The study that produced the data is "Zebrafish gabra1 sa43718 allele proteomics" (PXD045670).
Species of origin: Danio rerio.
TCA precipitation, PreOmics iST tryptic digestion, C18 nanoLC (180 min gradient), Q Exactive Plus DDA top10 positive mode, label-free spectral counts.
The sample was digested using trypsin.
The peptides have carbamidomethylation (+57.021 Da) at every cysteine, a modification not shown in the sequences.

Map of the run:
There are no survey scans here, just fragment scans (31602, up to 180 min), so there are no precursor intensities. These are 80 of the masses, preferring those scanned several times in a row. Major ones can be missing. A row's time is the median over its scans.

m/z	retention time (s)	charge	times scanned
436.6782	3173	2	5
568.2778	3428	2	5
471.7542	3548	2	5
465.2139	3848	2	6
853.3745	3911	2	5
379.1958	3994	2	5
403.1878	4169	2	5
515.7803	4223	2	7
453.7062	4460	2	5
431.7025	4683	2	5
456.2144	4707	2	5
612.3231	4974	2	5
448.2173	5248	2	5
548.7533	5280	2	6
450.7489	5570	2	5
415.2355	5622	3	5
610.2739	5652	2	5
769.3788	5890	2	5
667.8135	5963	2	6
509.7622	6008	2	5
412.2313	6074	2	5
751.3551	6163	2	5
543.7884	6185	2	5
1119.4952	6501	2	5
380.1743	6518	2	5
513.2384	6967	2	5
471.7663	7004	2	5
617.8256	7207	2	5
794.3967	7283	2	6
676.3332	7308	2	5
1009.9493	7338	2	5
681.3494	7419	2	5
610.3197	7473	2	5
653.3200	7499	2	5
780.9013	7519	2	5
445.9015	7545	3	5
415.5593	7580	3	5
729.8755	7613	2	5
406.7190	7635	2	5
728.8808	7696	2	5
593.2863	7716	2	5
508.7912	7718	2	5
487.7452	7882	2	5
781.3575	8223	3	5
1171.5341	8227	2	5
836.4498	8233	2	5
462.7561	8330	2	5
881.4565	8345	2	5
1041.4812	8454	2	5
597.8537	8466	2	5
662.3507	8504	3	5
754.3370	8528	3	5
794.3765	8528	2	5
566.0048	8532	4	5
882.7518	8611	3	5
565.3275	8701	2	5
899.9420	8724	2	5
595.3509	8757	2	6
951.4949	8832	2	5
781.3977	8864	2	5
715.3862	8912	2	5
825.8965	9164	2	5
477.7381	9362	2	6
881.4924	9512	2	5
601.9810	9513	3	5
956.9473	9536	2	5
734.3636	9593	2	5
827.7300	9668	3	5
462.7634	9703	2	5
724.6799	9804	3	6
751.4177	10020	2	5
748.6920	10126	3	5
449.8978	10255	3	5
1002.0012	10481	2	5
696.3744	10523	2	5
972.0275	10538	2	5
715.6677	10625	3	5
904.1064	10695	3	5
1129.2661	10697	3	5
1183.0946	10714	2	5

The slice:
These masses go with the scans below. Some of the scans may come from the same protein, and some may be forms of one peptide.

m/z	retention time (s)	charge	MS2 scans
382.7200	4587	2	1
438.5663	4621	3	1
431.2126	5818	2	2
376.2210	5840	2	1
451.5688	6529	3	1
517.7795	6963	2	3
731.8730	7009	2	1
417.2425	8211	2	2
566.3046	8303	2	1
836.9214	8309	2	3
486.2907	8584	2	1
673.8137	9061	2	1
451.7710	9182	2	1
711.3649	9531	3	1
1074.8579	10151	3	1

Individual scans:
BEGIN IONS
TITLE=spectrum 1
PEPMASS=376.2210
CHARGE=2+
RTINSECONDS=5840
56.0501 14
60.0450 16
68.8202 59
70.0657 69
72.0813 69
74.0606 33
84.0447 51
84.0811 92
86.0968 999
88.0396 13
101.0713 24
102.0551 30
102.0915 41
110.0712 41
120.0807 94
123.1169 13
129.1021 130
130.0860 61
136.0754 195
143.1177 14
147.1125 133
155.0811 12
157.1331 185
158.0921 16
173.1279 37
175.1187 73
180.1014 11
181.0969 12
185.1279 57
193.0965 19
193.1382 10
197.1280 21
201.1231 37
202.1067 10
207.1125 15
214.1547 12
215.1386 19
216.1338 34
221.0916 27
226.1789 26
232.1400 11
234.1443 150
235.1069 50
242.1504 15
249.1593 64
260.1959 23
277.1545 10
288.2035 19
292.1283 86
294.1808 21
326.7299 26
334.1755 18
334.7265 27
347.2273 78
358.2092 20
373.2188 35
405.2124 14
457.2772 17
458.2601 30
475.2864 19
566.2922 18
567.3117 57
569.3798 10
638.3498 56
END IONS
Interpretation: LAGYLSK (99%)
From: Zgc:92380 (zgc:92380, E7FAL7)
Marked peaks: [(147.11, "y1"), (234.14, "y2"), (347.23, "y3"), (567.31, "y5"), (638.35, "y6"), (185.13, "b2"), (242.15, "b3"), (405.21, "b4"), (129.10, "y1-H2O"), (130.09, "y1-NH3"), (216.13, "y2-H2O"), (157.13, "a2"), (214.15, "a3"), (173.13, "int(LS-CO)"), (193.10, "int(GY-CO)"), (201.12, "int(LS)"), (221.09, "int(GY)"), (249.16, "int(YL-CO)"), (277.15, "int(YL)"), (292.13, "int(AGY)"), (334.18, "int(GYL)"), (60.05, "immonium S"), (84.08, "immonium K-NH3"), (86.10, "immonium L/I"), (136.08, "immonium Y")]

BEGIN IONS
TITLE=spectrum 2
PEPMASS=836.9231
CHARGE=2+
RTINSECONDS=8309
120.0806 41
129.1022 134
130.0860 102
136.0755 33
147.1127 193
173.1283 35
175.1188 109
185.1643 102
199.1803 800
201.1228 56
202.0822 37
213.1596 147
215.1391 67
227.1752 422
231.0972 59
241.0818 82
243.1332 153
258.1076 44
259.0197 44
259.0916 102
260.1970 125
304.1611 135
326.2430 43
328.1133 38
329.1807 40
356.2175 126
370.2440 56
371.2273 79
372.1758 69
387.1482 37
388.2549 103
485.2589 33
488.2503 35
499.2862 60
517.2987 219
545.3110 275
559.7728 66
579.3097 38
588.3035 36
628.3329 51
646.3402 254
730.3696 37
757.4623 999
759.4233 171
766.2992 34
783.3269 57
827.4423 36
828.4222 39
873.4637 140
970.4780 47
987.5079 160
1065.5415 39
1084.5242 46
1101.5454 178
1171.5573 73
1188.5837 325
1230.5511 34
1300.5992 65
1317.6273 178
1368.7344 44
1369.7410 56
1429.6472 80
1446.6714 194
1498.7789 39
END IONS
Interpretation: LLEESNNNLEEQIK (99%)
From: Zgc:92380 (zgc:92380, E7FAL7)
Marked peaks: [(147.11, "y1"), (260.20, "y2"), (388.25, "y3"), (517.30, "y4"), (646.34, "y5"), (759.42, "y6"), (873.46, "y7"), (987.51, "y8"), (1101.55, "y9"), (1188.58, "y10"), (1317.63, "y11"), (1446.67, "y12"), (227.18, "b2"), (356.22, "b3"), (485.26, "b4"), (129.10, "y1-H2O"), (130.09, "y1-NH3"), (370.24, "y3-H2O"), (371.23, "y3-NH3"), (499.29, "y4-H2O"), (628.33, "y5-H2O"), (970.48, "y8-NH3"), (1084.52, "y9-NH3"), (1171.56, "y10-NH3"), (1300.60, "y11-NH3"), (1429.65, "y12-NH3"), (199.18, "a2"), (202.08, "int(SN)"), (215.14, "int(LE-CO)"), (231.10, "int(EE-CO)"), (241.08, "int(EE-H2O)"), (243.13, "int(LE)"), (258.11, "int(EQ)"), (259.09, "int(EE)"), (372.18, "int(LEE)"), (387.15, "int(EEQ)")]

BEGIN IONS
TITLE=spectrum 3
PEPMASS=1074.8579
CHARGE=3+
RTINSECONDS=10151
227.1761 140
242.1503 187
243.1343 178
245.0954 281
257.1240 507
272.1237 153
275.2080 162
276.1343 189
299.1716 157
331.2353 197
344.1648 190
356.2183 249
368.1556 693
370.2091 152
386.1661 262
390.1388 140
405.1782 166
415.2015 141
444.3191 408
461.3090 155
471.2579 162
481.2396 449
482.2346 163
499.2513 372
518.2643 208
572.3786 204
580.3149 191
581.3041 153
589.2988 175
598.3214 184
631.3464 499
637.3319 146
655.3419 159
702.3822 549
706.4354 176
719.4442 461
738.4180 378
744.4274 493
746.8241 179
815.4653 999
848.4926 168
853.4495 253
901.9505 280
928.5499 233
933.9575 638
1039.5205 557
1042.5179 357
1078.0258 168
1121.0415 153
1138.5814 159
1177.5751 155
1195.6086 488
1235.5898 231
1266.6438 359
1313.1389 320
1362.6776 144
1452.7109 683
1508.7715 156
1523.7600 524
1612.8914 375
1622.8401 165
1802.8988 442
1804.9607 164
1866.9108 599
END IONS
Interpretation: EAGQLVGVDLSTGEPM(ox)VAGEAGVWDNYSVKK (99%)
From: Chaperonin-containing TCP1, subunit 6A (zeta 1) (cct6a, Q7ZYX4)
Marked peaks: [(275.21, "y2"), (461.31, "y4"), (738.42, "y6"), (853.45, "y7"), (1039.52, "y8"), (1138.58, "y9"), (1195.61, "y10"), (1266.64, "y11"), (1452.71, "y13"), (1523.76, "y14"), (1622.84, "y15"), (1866.91, "y17"), (933.96, "y17++"), (1121.04, "y21++"), (1177.58, "y22++"), (1313.14, "y25++"), (1362.68, "y26++"), (386.17, "b4"), (499.25, "b5"), (598.32, "b6"), (655.34, "b7"), (589.30, "y10-H2O++"), (1802.90, "y17-CH4SO"), (368.16, "b4-H2O"), (481.24, "b5-H2O"), (580.31, "b6-H2O"), (581.30, "b6-NH3"), (637.33, "b7-H2O"), (471.26, "a5"), (242.15, "int(QL)"), (245.10, "int(PM(ox))"), (257.12, "int(AGQ)"), (272.12, "int(GVD)"), (299.17, "int(GQL)"), (344.16, "int(PM(ox)V)"), (370.21, "int(AGQL)"), (415.20, "int(PM(ox)VA)")]

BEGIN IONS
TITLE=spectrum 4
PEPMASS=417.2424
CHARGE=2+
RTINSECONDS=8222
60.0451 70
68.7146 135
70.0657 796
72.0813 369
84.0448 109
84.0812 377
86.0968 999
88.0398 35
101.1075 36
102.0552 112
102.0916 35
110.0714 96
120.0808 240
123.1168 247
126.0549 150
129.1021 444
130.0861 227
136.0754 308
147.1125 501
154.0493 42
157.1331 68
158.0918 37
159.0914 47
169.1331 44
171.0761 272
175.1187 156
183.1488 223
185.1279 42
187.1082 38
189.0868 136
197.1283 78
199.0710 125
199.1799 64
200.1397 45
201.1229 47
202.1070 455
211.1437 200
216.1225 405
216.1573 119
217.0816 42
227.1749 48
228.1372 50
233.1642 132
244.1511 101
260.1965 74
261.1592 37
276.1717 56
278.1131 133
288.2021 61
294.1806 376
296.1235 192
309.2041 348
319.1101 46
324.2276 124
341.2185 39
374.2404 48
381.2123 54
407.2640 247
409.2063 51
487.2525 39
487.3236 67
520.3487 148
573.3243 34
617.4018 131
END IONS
Interpretation: ESPLLFK (85%)
From: Moesin a (msna, Q66I42)
Marked peaks: [(147.11, "y1"), (294.18, "y2"), (407.26, "y3"), (520.35, "y4"), (617.40, "y5"), (309.20, "y5++"), (217.08, "b2"), (129.10, "y1-H2O"), (130.09, "y1-NH3"), (276.17, "y2-H2O"), (199.07, "b2-H2O"), (296.12, "b3-H2O"), (409.21, "b4-H2O"), (102.06, "a1"), (189.09, "a2"), (183.15, "int(PL-CO)"), (199.18, "int(LL-CO)"), (211.14, "int(PL)"), (227.17, "int(LL)"), (233.16, "int(LF-CO)"), (261.16, "int(LF)"), (324.23, "int(PLL)"), (374.24, "int(LLF)"), (60.05, "immonium S"), (70.07, "immonium P"), (84.04, "immonium E-H2O"), (84.08, "immonium K-NH3"), (86.10, "immonium L/I"), (101.11, "immonium K"), (120.08, "immonium F")]

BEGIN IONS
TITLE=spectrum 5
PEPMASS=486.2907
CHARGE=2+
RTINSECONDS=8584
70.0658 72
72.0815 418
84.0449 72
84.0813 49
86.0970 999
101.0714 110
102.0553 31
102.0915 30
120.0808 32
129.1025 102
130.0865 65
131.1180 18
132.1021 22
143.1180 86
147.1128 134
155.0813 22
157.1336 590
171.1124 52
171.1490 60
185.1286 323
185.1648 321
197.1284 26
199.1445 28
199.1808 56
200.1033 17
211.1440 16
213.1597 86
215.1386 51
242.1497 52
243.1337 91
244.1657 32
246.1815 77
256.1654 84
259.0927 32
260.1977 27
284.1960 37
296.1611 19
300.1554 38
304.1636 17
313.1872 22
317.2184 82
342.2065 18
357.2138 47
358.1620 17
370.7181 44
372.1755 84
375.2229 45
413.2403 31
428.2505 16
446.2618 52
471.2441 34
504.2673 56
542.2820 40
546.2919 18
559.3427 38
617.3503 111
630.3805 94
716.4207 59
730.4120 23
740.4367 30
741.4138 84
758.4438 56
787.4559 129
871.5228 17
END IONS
Interpretation: ALAVLEEVK (99%)
From: Chaperonin-containing TCP1, subunit 6A (zeta 1) (cct6a, Q7ZYX4)
Marked peaks: [(147.11, "y1"), (246.18, "y2"), (375.22, "y3"), (504.27, "y4"), (617.35, "y5"), (716.42, "y6"), (787.46, "y7"), (185.13, "b2"), (256.17, "b3"), (129.10, "y1-H2O"), (130.09, "y1-NH3"), (357.21, "y3-H2O"), (157.13, "a2"), (143.12, "int(AV-CO)"), (171.11, "int(AV)"), (215.14, "int(LE-CO)"), (243.13, "int(LE)"), (259.09, "int(EE)"), (284.20, "int(LAV)"), (358.16, "int(EEV)"), (372.18, "int(LEE)"), (413.24, "int(AVLE)"), (471.24, "int(VLEE)"), (72.08, "immonium V"), (84.04, "immonium E-H2O"), (84.08, "immonium K-NH3"), (86.10, "immonium L/I"), (102.06, "immonium E")]
Likely also present: VLQALEGLK (2+), giving b2 213.16, y2 260.20, y3 317.22, y4 446.26, y5 559.34, y6 630.38, y7 758.44, y8 871.52

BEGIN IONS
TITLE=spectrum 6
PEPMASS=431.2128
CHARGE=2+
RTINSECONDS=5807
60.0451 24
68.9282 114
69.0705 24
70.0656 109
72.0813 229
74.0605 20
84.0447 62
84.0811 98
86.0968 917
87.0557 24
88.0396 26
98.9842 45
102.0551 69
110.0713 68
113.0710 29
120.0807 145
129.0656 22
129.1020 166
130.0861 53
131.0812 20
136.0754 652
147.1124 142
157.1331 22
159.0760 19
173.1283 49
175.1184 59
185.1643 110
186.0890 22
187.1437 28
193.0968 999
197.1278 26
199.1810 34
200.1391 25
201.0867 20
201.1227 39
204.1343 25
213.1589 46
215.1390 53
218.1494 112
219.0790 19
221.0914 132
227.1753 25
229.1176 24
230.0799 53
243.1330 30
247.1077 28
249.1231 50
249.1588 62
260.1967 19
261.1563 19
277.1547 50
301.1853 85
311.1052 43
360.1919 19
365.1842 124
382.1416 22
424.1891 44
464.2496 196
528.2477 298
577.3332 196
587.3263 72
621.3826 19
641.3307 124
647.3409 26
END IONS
Interpretation: GYIYM(ox)AK (99%)
From: Cathepsin La isoform X1 (ctsla, A0A8M2BCJ2)
Marked peaks: [(147.11, "y1"), (218.15, "y2"), (365.18, "y3"), (528.25, "y4"), (641.33, "y5"), (221.09, "b2"), (129.10, "y1-H2O"), (130.09, "y1-NH3"), (200.14, "y2-H2O"), (201.12, "y2-NH3"), (301.19, "y3-CH4SO"), (464.25, "y4-CH4SO"), (577.33, "y5-CH4SO"), (193.10, "a2"), (219.08, "int(M(ox)A)"), (249.16, "int(YI-CO)"), (277.15, "int(YI)"), (311.11, "int(YM(ox))"), (382.14, "int(YM(ox)A)"), (424.19, "int(IYM(ox))"), (84.08, "immonium K-NH3"), (86.10, "immonium L/I"), (136.08, "immonium Y")]

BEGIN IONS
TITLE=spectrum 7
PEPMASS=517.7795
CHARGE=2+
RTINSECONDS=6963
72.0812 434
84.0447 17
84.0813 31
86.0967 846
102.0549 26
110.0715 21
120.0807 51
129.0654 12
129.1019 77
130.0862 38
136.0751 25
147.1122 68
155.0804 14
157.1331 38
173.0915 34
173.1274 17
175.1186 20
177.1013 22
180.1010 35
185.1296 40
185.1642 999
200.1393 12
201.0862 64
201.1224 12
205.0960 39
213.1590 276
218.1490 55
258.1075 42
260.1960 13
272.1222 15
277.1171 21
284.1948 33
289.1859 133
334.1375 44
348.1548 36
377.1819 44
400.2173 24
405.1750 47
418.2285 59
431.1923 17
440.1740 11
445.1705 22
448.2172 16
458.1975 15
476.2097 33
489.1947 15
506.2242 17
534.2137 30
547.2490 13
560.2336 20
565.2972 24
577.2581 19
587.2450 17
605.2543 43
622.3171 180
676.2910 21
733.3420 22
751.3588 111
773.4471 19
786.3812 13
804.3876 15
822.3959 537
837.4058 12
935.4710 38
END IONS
Interpretation: VIAEGFEAAK (99%)
From: Chaperonin-containing TCP1, subunit 6A (zeta 1) (cct6a, Q7ZYX4)
Marked peaks: [(147.11, "y1"), (218.15, "y2"), (289.19, "y3"), (418.23, "y4"), (565.30, "y5"), (622.32, "y6"), (751.36, "y7"), (822.40, "y8"), (935.47, "y9"), (213.16, "b2"), (284.19, "b3"), (129.10, "y1-H2O"), (130.09, "y1-NH3"), (200.14, "y2-H2O"), (201.12, "y2-NH3"), (400.22, "y4-H2O"), (733.34, "y7-H2O"), (804.39, "y8-H2O"), (185.16, "a2"), (157.13, "int(IA-CO)"), (173.09, "int(AE-CO)"), (177.10, "int(GF-CO)"), (185.13, "int(IA)"), (201.09, "int(AE)"), (205.10, "int(GF)"), (258.11, "int(AEG)"), (272.12, "int(EAA)"), (277.12, "int(FE)"), (334.14, "int(EGF)"), (348.15, "int(FEA)"), (405.18, "int(AEGF)"), (72.08, "immonium V"), (84.04, "immonium E-H2O"), (84.08, "immonium K-NH3"), (86.10, "immonium L/I"), (102.05, "immonium E"), (120.08, "immonium F")]

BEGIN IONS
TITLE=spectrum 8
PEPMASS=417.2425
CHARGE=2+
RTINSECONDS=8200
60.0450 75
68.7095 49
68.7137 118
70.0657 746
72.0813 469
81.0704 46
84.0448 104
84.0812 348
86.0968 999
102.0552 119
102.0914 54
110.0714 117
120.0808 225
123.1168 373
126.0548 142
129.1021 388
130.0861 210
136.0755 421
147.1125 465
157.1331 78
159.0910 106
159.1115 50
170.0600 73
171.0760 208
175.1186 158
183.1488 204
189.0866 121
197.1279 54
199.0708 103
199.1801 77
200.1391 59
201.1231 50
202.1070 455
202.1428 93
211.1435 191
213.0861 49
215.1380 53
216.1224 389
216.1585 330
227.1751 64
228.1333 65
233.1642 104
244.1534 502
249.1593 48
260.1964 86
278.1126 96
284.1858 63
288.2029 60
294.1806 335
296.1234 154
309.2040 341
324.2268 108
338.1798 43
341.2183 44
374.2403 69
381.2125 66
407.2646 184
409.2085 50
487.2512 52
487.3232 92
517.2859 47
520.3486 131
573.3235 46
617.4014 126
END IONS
The same precursor as scan 4 and at about the same time. The peaks in common include that scan's y1, y2, y3, y4, y5 and y5++.
Interpretation: ESPLLFK (90%)
From: Moesin a (msna, Q66I42)
Marked peaks: [(147.11, "y1"), (294.18, "y2"), (407.26, "y3"), (520.35, "y4"), (617.40, "y5"), (309.20, "y5++"), (129.10, "y1-H2O"), (130.09, "y1-NH3"), (199.07, "b2-H2O"), (296.12, "b3-H2O"), (409.21, "b4-H2O"), (102.06, "a1"), (189.09, "a2"), (324.23, "int(PLL)"), (374.24, "int(LLF)"), (60.05, "immonium S"), (70.07, "immonium P"), (84.04, "immonium E-H2O"), (84.08, "immonium K-NH3"), (86.10, "immonium L/I"), (120.08, "immonium F")]

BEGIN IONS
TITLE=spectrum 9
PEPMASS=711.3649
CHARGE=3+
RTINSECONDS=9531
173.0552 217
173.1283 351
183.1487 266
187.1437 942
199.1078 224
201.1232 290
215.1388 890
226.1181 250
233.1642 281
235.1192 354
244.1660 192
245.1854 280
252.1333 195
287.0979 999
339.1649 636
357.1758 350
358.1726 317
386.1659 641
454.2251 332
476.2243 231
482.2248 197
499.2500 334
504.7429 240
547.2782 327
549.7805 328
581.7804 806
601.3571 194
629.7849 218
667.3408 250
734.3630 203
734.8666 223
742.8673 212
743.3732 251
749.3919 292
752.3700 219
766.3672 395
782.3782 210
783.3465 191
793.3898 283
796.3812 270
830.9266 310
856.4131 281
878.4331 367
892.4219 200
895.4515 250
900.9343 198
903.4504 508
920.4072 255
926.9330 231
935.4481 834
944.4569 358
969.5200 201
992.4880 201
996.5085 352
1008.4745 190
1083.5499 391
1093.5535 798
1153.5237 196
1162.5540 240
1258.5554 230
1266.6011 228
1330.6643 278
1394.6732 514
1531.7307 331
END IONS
Interpretation: DGNVLLHEM(ox)QIQHPTASLI (99%)
From: Chaperonin-containing TCP1, subunit 6A (zeta 1) (cct6a, Q7ZYX4)
Marked peaks: [(245.19, "y2"), (601.36, "y6"), (173.06, "b2"), (287.10, "b3"), (386.17, "b4"), (499.25, "b5"), (749.39, "b7"), (878.43, "b8"), (1153.52, "b10"), (1266.60, "b11"), (1394.67, "b12"), (1531.73, "b13"), (766.37, "b13++"), (900.93, "b16++"), (944.46, "b17++"), (752.37, "y13-NH3++"), (482.22, "b5-NH3"), (1330.66, "b12-CH4SO"), (856.41, "b15-H2O++"), (892.42, "b16-NH3++"), (935.45, "b17-H2O++"), (992.49, "b18-NH3++"), (358.17, "a4"), (357.18, "int(PTAS)")]

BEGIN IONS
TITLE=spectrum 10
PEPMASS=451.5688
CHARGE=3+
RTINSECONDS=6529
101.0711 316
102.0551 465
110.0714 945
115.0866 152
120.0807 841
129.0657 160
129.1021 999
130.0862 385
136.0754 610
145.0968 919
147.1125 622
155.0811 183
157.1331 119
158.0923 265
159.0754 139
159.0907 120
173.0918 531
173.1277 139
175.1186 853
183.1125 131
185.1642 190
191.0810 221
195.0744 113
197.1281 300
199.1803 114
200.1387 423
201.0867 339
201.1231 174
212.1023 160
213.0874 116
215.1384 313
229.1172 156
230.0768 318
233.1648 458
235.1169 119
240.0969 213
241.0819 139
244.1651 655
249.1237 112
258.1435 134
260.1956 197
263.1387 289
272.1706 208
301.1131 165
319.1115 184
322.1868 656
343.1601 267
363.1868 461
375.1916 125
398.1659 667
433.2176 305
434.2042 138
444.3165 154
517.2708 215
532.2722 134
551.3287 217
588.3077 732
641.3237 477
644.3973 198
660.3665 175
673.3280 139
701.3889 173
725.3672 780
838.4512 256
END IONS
Interpretation: TANDLIHAENVR (99%)
From: a variant or close relative of Moesin a (msna, Q66I42)
Marked peaks: [(175.12, "y1"), (517.27, "y4"), (588.31, "y5"), (725.37, "y6"), (363.19, "y6++"), (838.45, "y7"), (173.09, "b2"), (158.09, "y1-NH3"), (155.08, "b2-H2O"), (145.10, "a2"), (301.11, "int(AND)"), (322.19, "int(IHA)"), (343.16, "int(NDL)"), (102.06, "immonium E"), (110.07, "immonium H")]

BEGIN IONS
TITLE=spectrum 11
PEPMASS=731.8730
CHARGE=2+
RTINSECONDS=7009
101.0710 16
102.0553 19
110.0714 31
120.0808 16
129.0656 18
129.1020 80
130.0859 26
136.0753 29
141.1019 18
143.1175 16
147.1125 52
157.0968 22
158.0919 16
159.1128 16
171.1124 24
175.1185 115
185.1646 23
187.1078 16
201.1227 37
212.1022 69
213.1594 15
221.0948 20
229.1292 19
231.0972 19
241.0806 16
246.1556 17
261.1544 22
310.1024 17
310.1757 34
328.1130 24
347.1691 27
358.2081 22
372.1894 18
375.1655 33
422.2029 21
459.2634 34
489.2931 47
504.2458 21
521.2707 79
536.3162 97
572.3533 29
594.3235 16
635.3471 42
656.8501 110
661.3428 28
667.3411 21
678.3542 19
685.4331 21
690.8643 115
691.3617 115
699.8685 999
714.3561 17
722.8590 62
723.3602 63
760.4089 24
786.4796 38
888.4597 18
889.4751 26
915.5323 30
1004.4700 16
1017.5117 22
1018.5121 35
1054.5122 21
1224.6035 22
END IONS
Interpretation: EM(ox)DRETLINVAR (99%)
From: Chaperonin-containing TCP1, subunit 6A (zeta 1) (cct6a, Q7ZYX4)
Marked peaks: [(175.12, "y1"), (246.16, "y2"), (459.26, "y4"), (572.35, "y5"), (685.43, "y6"), (786.48, "y7"), (915.53, "y8"), (536.32, "y9++"), (667.34, "y11++"), (1004.47, "b8"), (158.09, "y1-NH3"), (229.13, "y2-NH3"), (635.35, "y11-CH4SO++"), (328.11, "b3-CH4SO"), (1054.51, "b9-CH4SO"), (102.06, "a1"), (699.87, "precursor-CH4SO++"), (722.86, "precursor-H2O++"), (723.36, "precursor-NH3++")]

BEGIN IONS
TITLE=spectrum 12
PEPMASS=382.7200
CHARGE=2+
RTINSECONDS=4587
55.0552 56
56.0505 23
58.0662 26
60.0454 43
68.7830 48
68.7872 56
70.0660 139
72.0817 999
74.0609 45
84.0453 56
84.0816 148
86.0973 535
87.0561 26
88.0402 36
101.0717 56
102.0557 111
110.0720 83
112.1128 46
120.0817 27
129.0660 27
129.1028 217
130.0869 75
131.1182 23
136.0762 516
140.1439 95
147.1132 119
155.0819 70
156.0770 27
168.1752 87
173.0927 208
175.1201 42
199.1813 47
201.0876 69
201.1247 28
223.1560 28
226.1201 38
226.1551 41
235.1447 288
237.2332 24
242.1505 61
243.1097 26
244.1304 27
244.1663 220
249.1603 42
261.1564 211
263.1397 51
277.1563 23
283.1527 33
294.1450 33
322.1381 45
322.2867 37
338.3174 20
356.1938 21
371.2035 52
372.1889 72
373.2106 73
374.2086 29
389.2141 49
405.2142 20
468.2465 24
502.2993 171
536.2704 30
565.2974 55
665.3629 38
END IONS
Interpretation: FLVSGNK (25%)
From: Sacsin molecular chaperone (sacs, E7FCI9), if the peptide is right
Marked peaks: [(147.11, "y1"), (405.21, "y4"), (261.16, "b2"), (129.10, "y1-H2O"), (130.09, "y1-NH3"), (244.13, "y2-NH3"), (374.21, "precursor-NH3++"), (60.05, "immonium S"), (72.08, "immonium V"), (84.08, "immonium K-NH3"), (86.10, "immonium L/I"), (87.06, "immonium N"), (120.08, "immonium F")]

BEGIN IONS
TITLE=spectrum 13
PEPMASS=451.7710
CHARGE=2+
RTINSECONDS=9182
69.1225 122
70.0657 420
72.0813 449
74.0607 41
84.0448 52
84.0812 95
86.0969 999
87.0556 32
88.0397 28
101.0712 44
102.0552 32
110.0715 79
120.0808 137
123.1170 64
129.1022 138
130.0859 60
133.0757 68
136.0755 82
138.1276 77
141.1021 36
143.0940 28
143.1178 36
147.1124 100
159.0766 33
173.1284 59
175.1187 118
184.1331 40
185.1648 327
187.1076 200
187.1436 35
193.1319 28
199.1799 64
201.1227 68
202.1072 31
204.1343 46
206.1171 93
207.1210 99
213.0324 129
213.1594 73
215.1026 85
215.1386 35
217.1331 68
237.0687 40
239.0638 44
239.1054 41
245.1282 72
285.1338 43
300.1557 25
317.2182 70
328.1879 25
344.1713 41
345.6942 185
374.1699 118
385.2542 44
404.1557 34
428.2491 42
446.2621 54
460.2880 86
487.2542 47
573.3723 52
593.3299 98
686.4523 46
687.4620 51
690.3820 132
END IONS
Interpretation: VLPFELGK (99%)
From: poly(A)-specific ribonuclease (cnot6a, A0AB32TA39)
Marked peaks: [(147.11, "y1"), (204.13, "y2"), (317.22, "y3"), (446.26, "y4"), (593.33, "y5"), (690.38, "y6"), (345.69, "y6++"), (213.16, "b2"), (129.10, "y1-H2O"), (130.09, "y1-NH3"), (187.11, "y2-NH3"), (428.25, "y4-H2O"), (185.16, "a2"), (217.13, "int(PF-CO)"), (245.13, "int(PF)"), (300.16, "int(ELG)"), (374.17, "int(PFE)"), (487.25, "int(LPFE)"), (70.07, "immonium P"), (72.08, "immonium V"), (84.04, "immonium E-H2O"), (84.08, "immonium K-NH3"), (86.10, "immonium L/I"), (102.06, "immonium E"), (120.08, "immonium F")]

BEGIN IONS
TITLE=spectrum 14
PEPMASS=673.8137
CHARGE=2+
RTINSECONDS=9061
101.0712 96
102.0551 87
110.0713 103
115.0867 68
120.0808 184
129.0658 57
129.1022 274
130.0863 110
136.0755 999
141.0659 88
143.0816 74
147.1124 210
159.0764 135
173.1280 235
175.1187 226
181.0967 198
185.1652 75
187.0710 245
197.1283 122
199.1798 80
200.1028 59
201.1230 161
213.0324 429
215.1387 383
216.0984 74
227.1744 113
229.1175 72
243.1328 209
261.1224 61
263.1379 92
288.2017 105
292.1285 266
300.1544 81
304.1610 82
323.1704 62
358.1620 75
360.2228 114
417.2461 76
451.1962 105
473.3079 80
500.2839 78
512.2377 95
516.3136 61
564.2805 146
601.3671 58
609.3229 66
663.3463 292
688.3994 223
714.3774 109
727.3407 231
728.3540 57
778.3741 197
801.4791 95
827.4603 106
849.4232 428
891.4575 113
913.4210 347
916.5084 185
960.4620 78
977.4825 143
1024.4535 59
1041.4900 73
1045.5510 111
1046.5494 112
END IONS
Interpretation: AAYQWYLM(ox)ER (99%)
From: NADH dehydrogenase [ubiquinone] 1 alpha subcomplex subunit 1 (ndufa1, F1QQ42)
Marked peaks: [(175.12, "y1"), (304.16, "y2"), (451.20, "y3"), (564.28, "y4"), (727.34, "y5"), (913.42, "y6"), (1041.49, "y7"), (143.08, "b2"), (500.28, "y4-CH4SO"), (663.35, "y5-CH4SO"), (849.42, "y6-CH4SO"), (977.48, "y7-CH4SO"), (1024.45, "y7-NH3"), (512.24, "y7-H2O++"), (115.09, "a2"), (101.07, "immonium Q"), (102.06, "immonium E"), (136.08, "immonium Y")]
Likely also present: GEIEDLSQLNVK (2+), giving y1 147.11, b2 187.07, b3 300.15, y3 360.22, y4 473.31, y5 601.37, y6 688.40, y7 801.48, y8 916.51, y9 1045.55

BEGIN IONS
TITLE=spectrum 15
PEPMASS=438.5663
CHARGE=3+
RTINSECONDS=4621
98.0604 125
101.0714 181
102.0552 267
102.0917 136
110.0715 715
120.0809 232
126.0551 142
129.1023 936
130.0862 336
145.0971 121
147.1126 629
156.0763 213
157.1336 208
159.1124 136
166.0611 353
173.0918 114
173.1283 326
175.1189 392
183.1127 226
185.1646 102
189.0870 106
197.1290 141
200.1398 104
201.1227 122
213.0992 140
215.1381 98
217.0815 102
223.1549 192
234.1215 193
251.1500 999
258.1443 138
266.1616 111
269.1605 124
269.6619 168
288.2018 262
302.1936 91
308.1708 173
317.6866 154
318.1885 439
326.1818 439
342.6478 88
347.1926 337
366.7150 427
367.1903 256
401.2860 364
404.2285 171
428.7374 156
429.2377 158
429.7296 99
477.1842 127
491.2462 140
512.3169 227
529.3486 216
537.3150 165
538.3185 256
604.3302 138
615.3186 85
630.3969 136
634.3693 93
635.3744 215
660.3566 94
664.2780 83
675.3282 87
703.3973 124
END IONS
Interpretation: HKTDSDTQLIR (99%)
From: Chaperonin-containing TCP1, subunit 6A (zeta 1) (cct6a, Q7ZYX4)
Marked peaks: [(175.12, "y1"), (288.20, "y2"), (401.29, "y3"), (529.35, "y4"), (630.40, "y5"), (266.16, "b2"), (342.65, "b6++"), (512.32, "y4-NH3"), (101.07, "immonium Q"), (110.07, "immonium H")]

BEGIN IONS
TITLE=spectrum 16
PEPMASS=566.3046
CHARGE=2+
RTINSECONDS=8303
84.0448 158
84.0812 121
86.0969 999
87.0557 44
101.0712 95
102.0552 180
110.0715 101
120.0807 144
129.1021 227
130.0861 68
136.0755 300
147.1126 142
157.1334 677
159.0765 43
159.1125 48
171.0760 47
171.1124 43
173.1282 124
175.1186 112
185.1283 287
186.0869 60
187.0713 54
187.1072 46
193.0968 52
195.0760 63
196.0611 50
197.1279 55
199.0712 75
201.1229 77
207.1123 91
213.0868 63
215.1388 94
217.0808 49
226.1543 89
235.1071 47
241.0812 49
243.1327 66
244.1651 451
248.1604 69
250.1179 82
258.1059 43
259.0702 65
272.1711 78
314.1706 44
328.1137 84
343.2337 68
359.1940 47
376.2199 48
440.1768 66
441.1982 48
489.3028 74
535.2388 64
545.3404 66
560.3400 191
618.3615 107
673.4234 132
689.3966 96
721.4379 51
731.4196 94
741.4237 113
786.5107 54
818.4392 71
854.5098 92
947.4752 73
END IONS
Interpretation: ALEEAGAFVPK (99%)
From: ATP-citrate synthase isoform X1 (aclya, A0AC58ILN4)
Marked peaks: [(147.11, "y1"), (244.17, "y2"), (343.23, "y3"), (618.36, "y6"), (689.40, "y7"), (818.44, "y8"), (947.48, "y9"), (185.13, "b2"), (314.17, "b3"), (129.10, "y1-H2O"), (130.09, "y1-NH3"), (226.15, "y2-H2O"), (157.13, "a2"), (197.13, "int(VP)"), (215.14, "int(LE-CO)"), (243.13, "int(LE)"), (258.11, "int(EAG)"), (84.04, "immonium E-H2O"), (84.08, "immonium K-NH3"), (86.10, "immonium L/I"), (102.06, "immonium E"), (120.08, "immonium F")]

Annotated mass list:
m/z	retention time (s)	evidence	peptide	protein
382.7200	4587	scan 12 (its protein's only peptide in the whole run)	FLVSGNK (only a guess)	sacs, if the peptide is right (rests on one peptide)
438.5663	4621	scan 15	HKTDSDTQLIR	cct6a
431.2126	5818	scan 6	GYIYM(ox)AK	ctsla
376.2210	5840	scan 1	LAGYLSK	Zgc:92380 (E7FAL7)
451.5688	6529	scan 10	TANDLIHAENVR	a variant or close relative of msna
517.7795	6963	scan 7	VIAEGFEAAK	cct6a
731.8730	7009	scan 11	EM(ox)DRETLINVAR	cct6a
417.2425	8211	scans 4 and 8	ESPLLFK	msna
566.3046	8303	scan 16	ALEEAGAFVPK	aclya
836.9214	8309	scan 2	LLEESNNNLEEQIK	Zgc:92380 (E7FAL7)
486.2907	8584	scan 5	ALAVLEEVK	cct6a
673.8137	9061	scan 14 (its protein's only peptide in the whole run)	AAYQWYLM(ox)ER	ndufa1 (rests on one peptide)
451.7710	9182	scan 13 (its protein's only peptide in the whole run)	VLPFELGK	cnot6a (rests on one peptide)
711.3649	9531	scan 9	DGNVLLHEM(ox)QIQHPTASLI	cct6a
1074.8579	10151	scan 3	EAGQLVGVDLSTGEPM(ox)VAGEAGVWDNYSVKK	cct6a

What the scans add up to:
- Scans 1 and 2: 2 peptides of Zgc:92380 (zgc:92380, E7FAL7). These scans cover residues 68-74 and 77-90 of its 501 residues.
- Scans 3, 5, 7, 9, 11 and 15: 6 peptides of Chaperonin-containing TCP1, subunit 6A (zeta 1) (cct6a, Q7ZYX4). These scans cover residues 59-77, 118-127, 130-138, 142-153, 198-208 and 472-502 of its 531 residues.
- Scans 4, 8 and 10: 2 peptides of Moesin a (msna, Q66I42) or of its close relatives.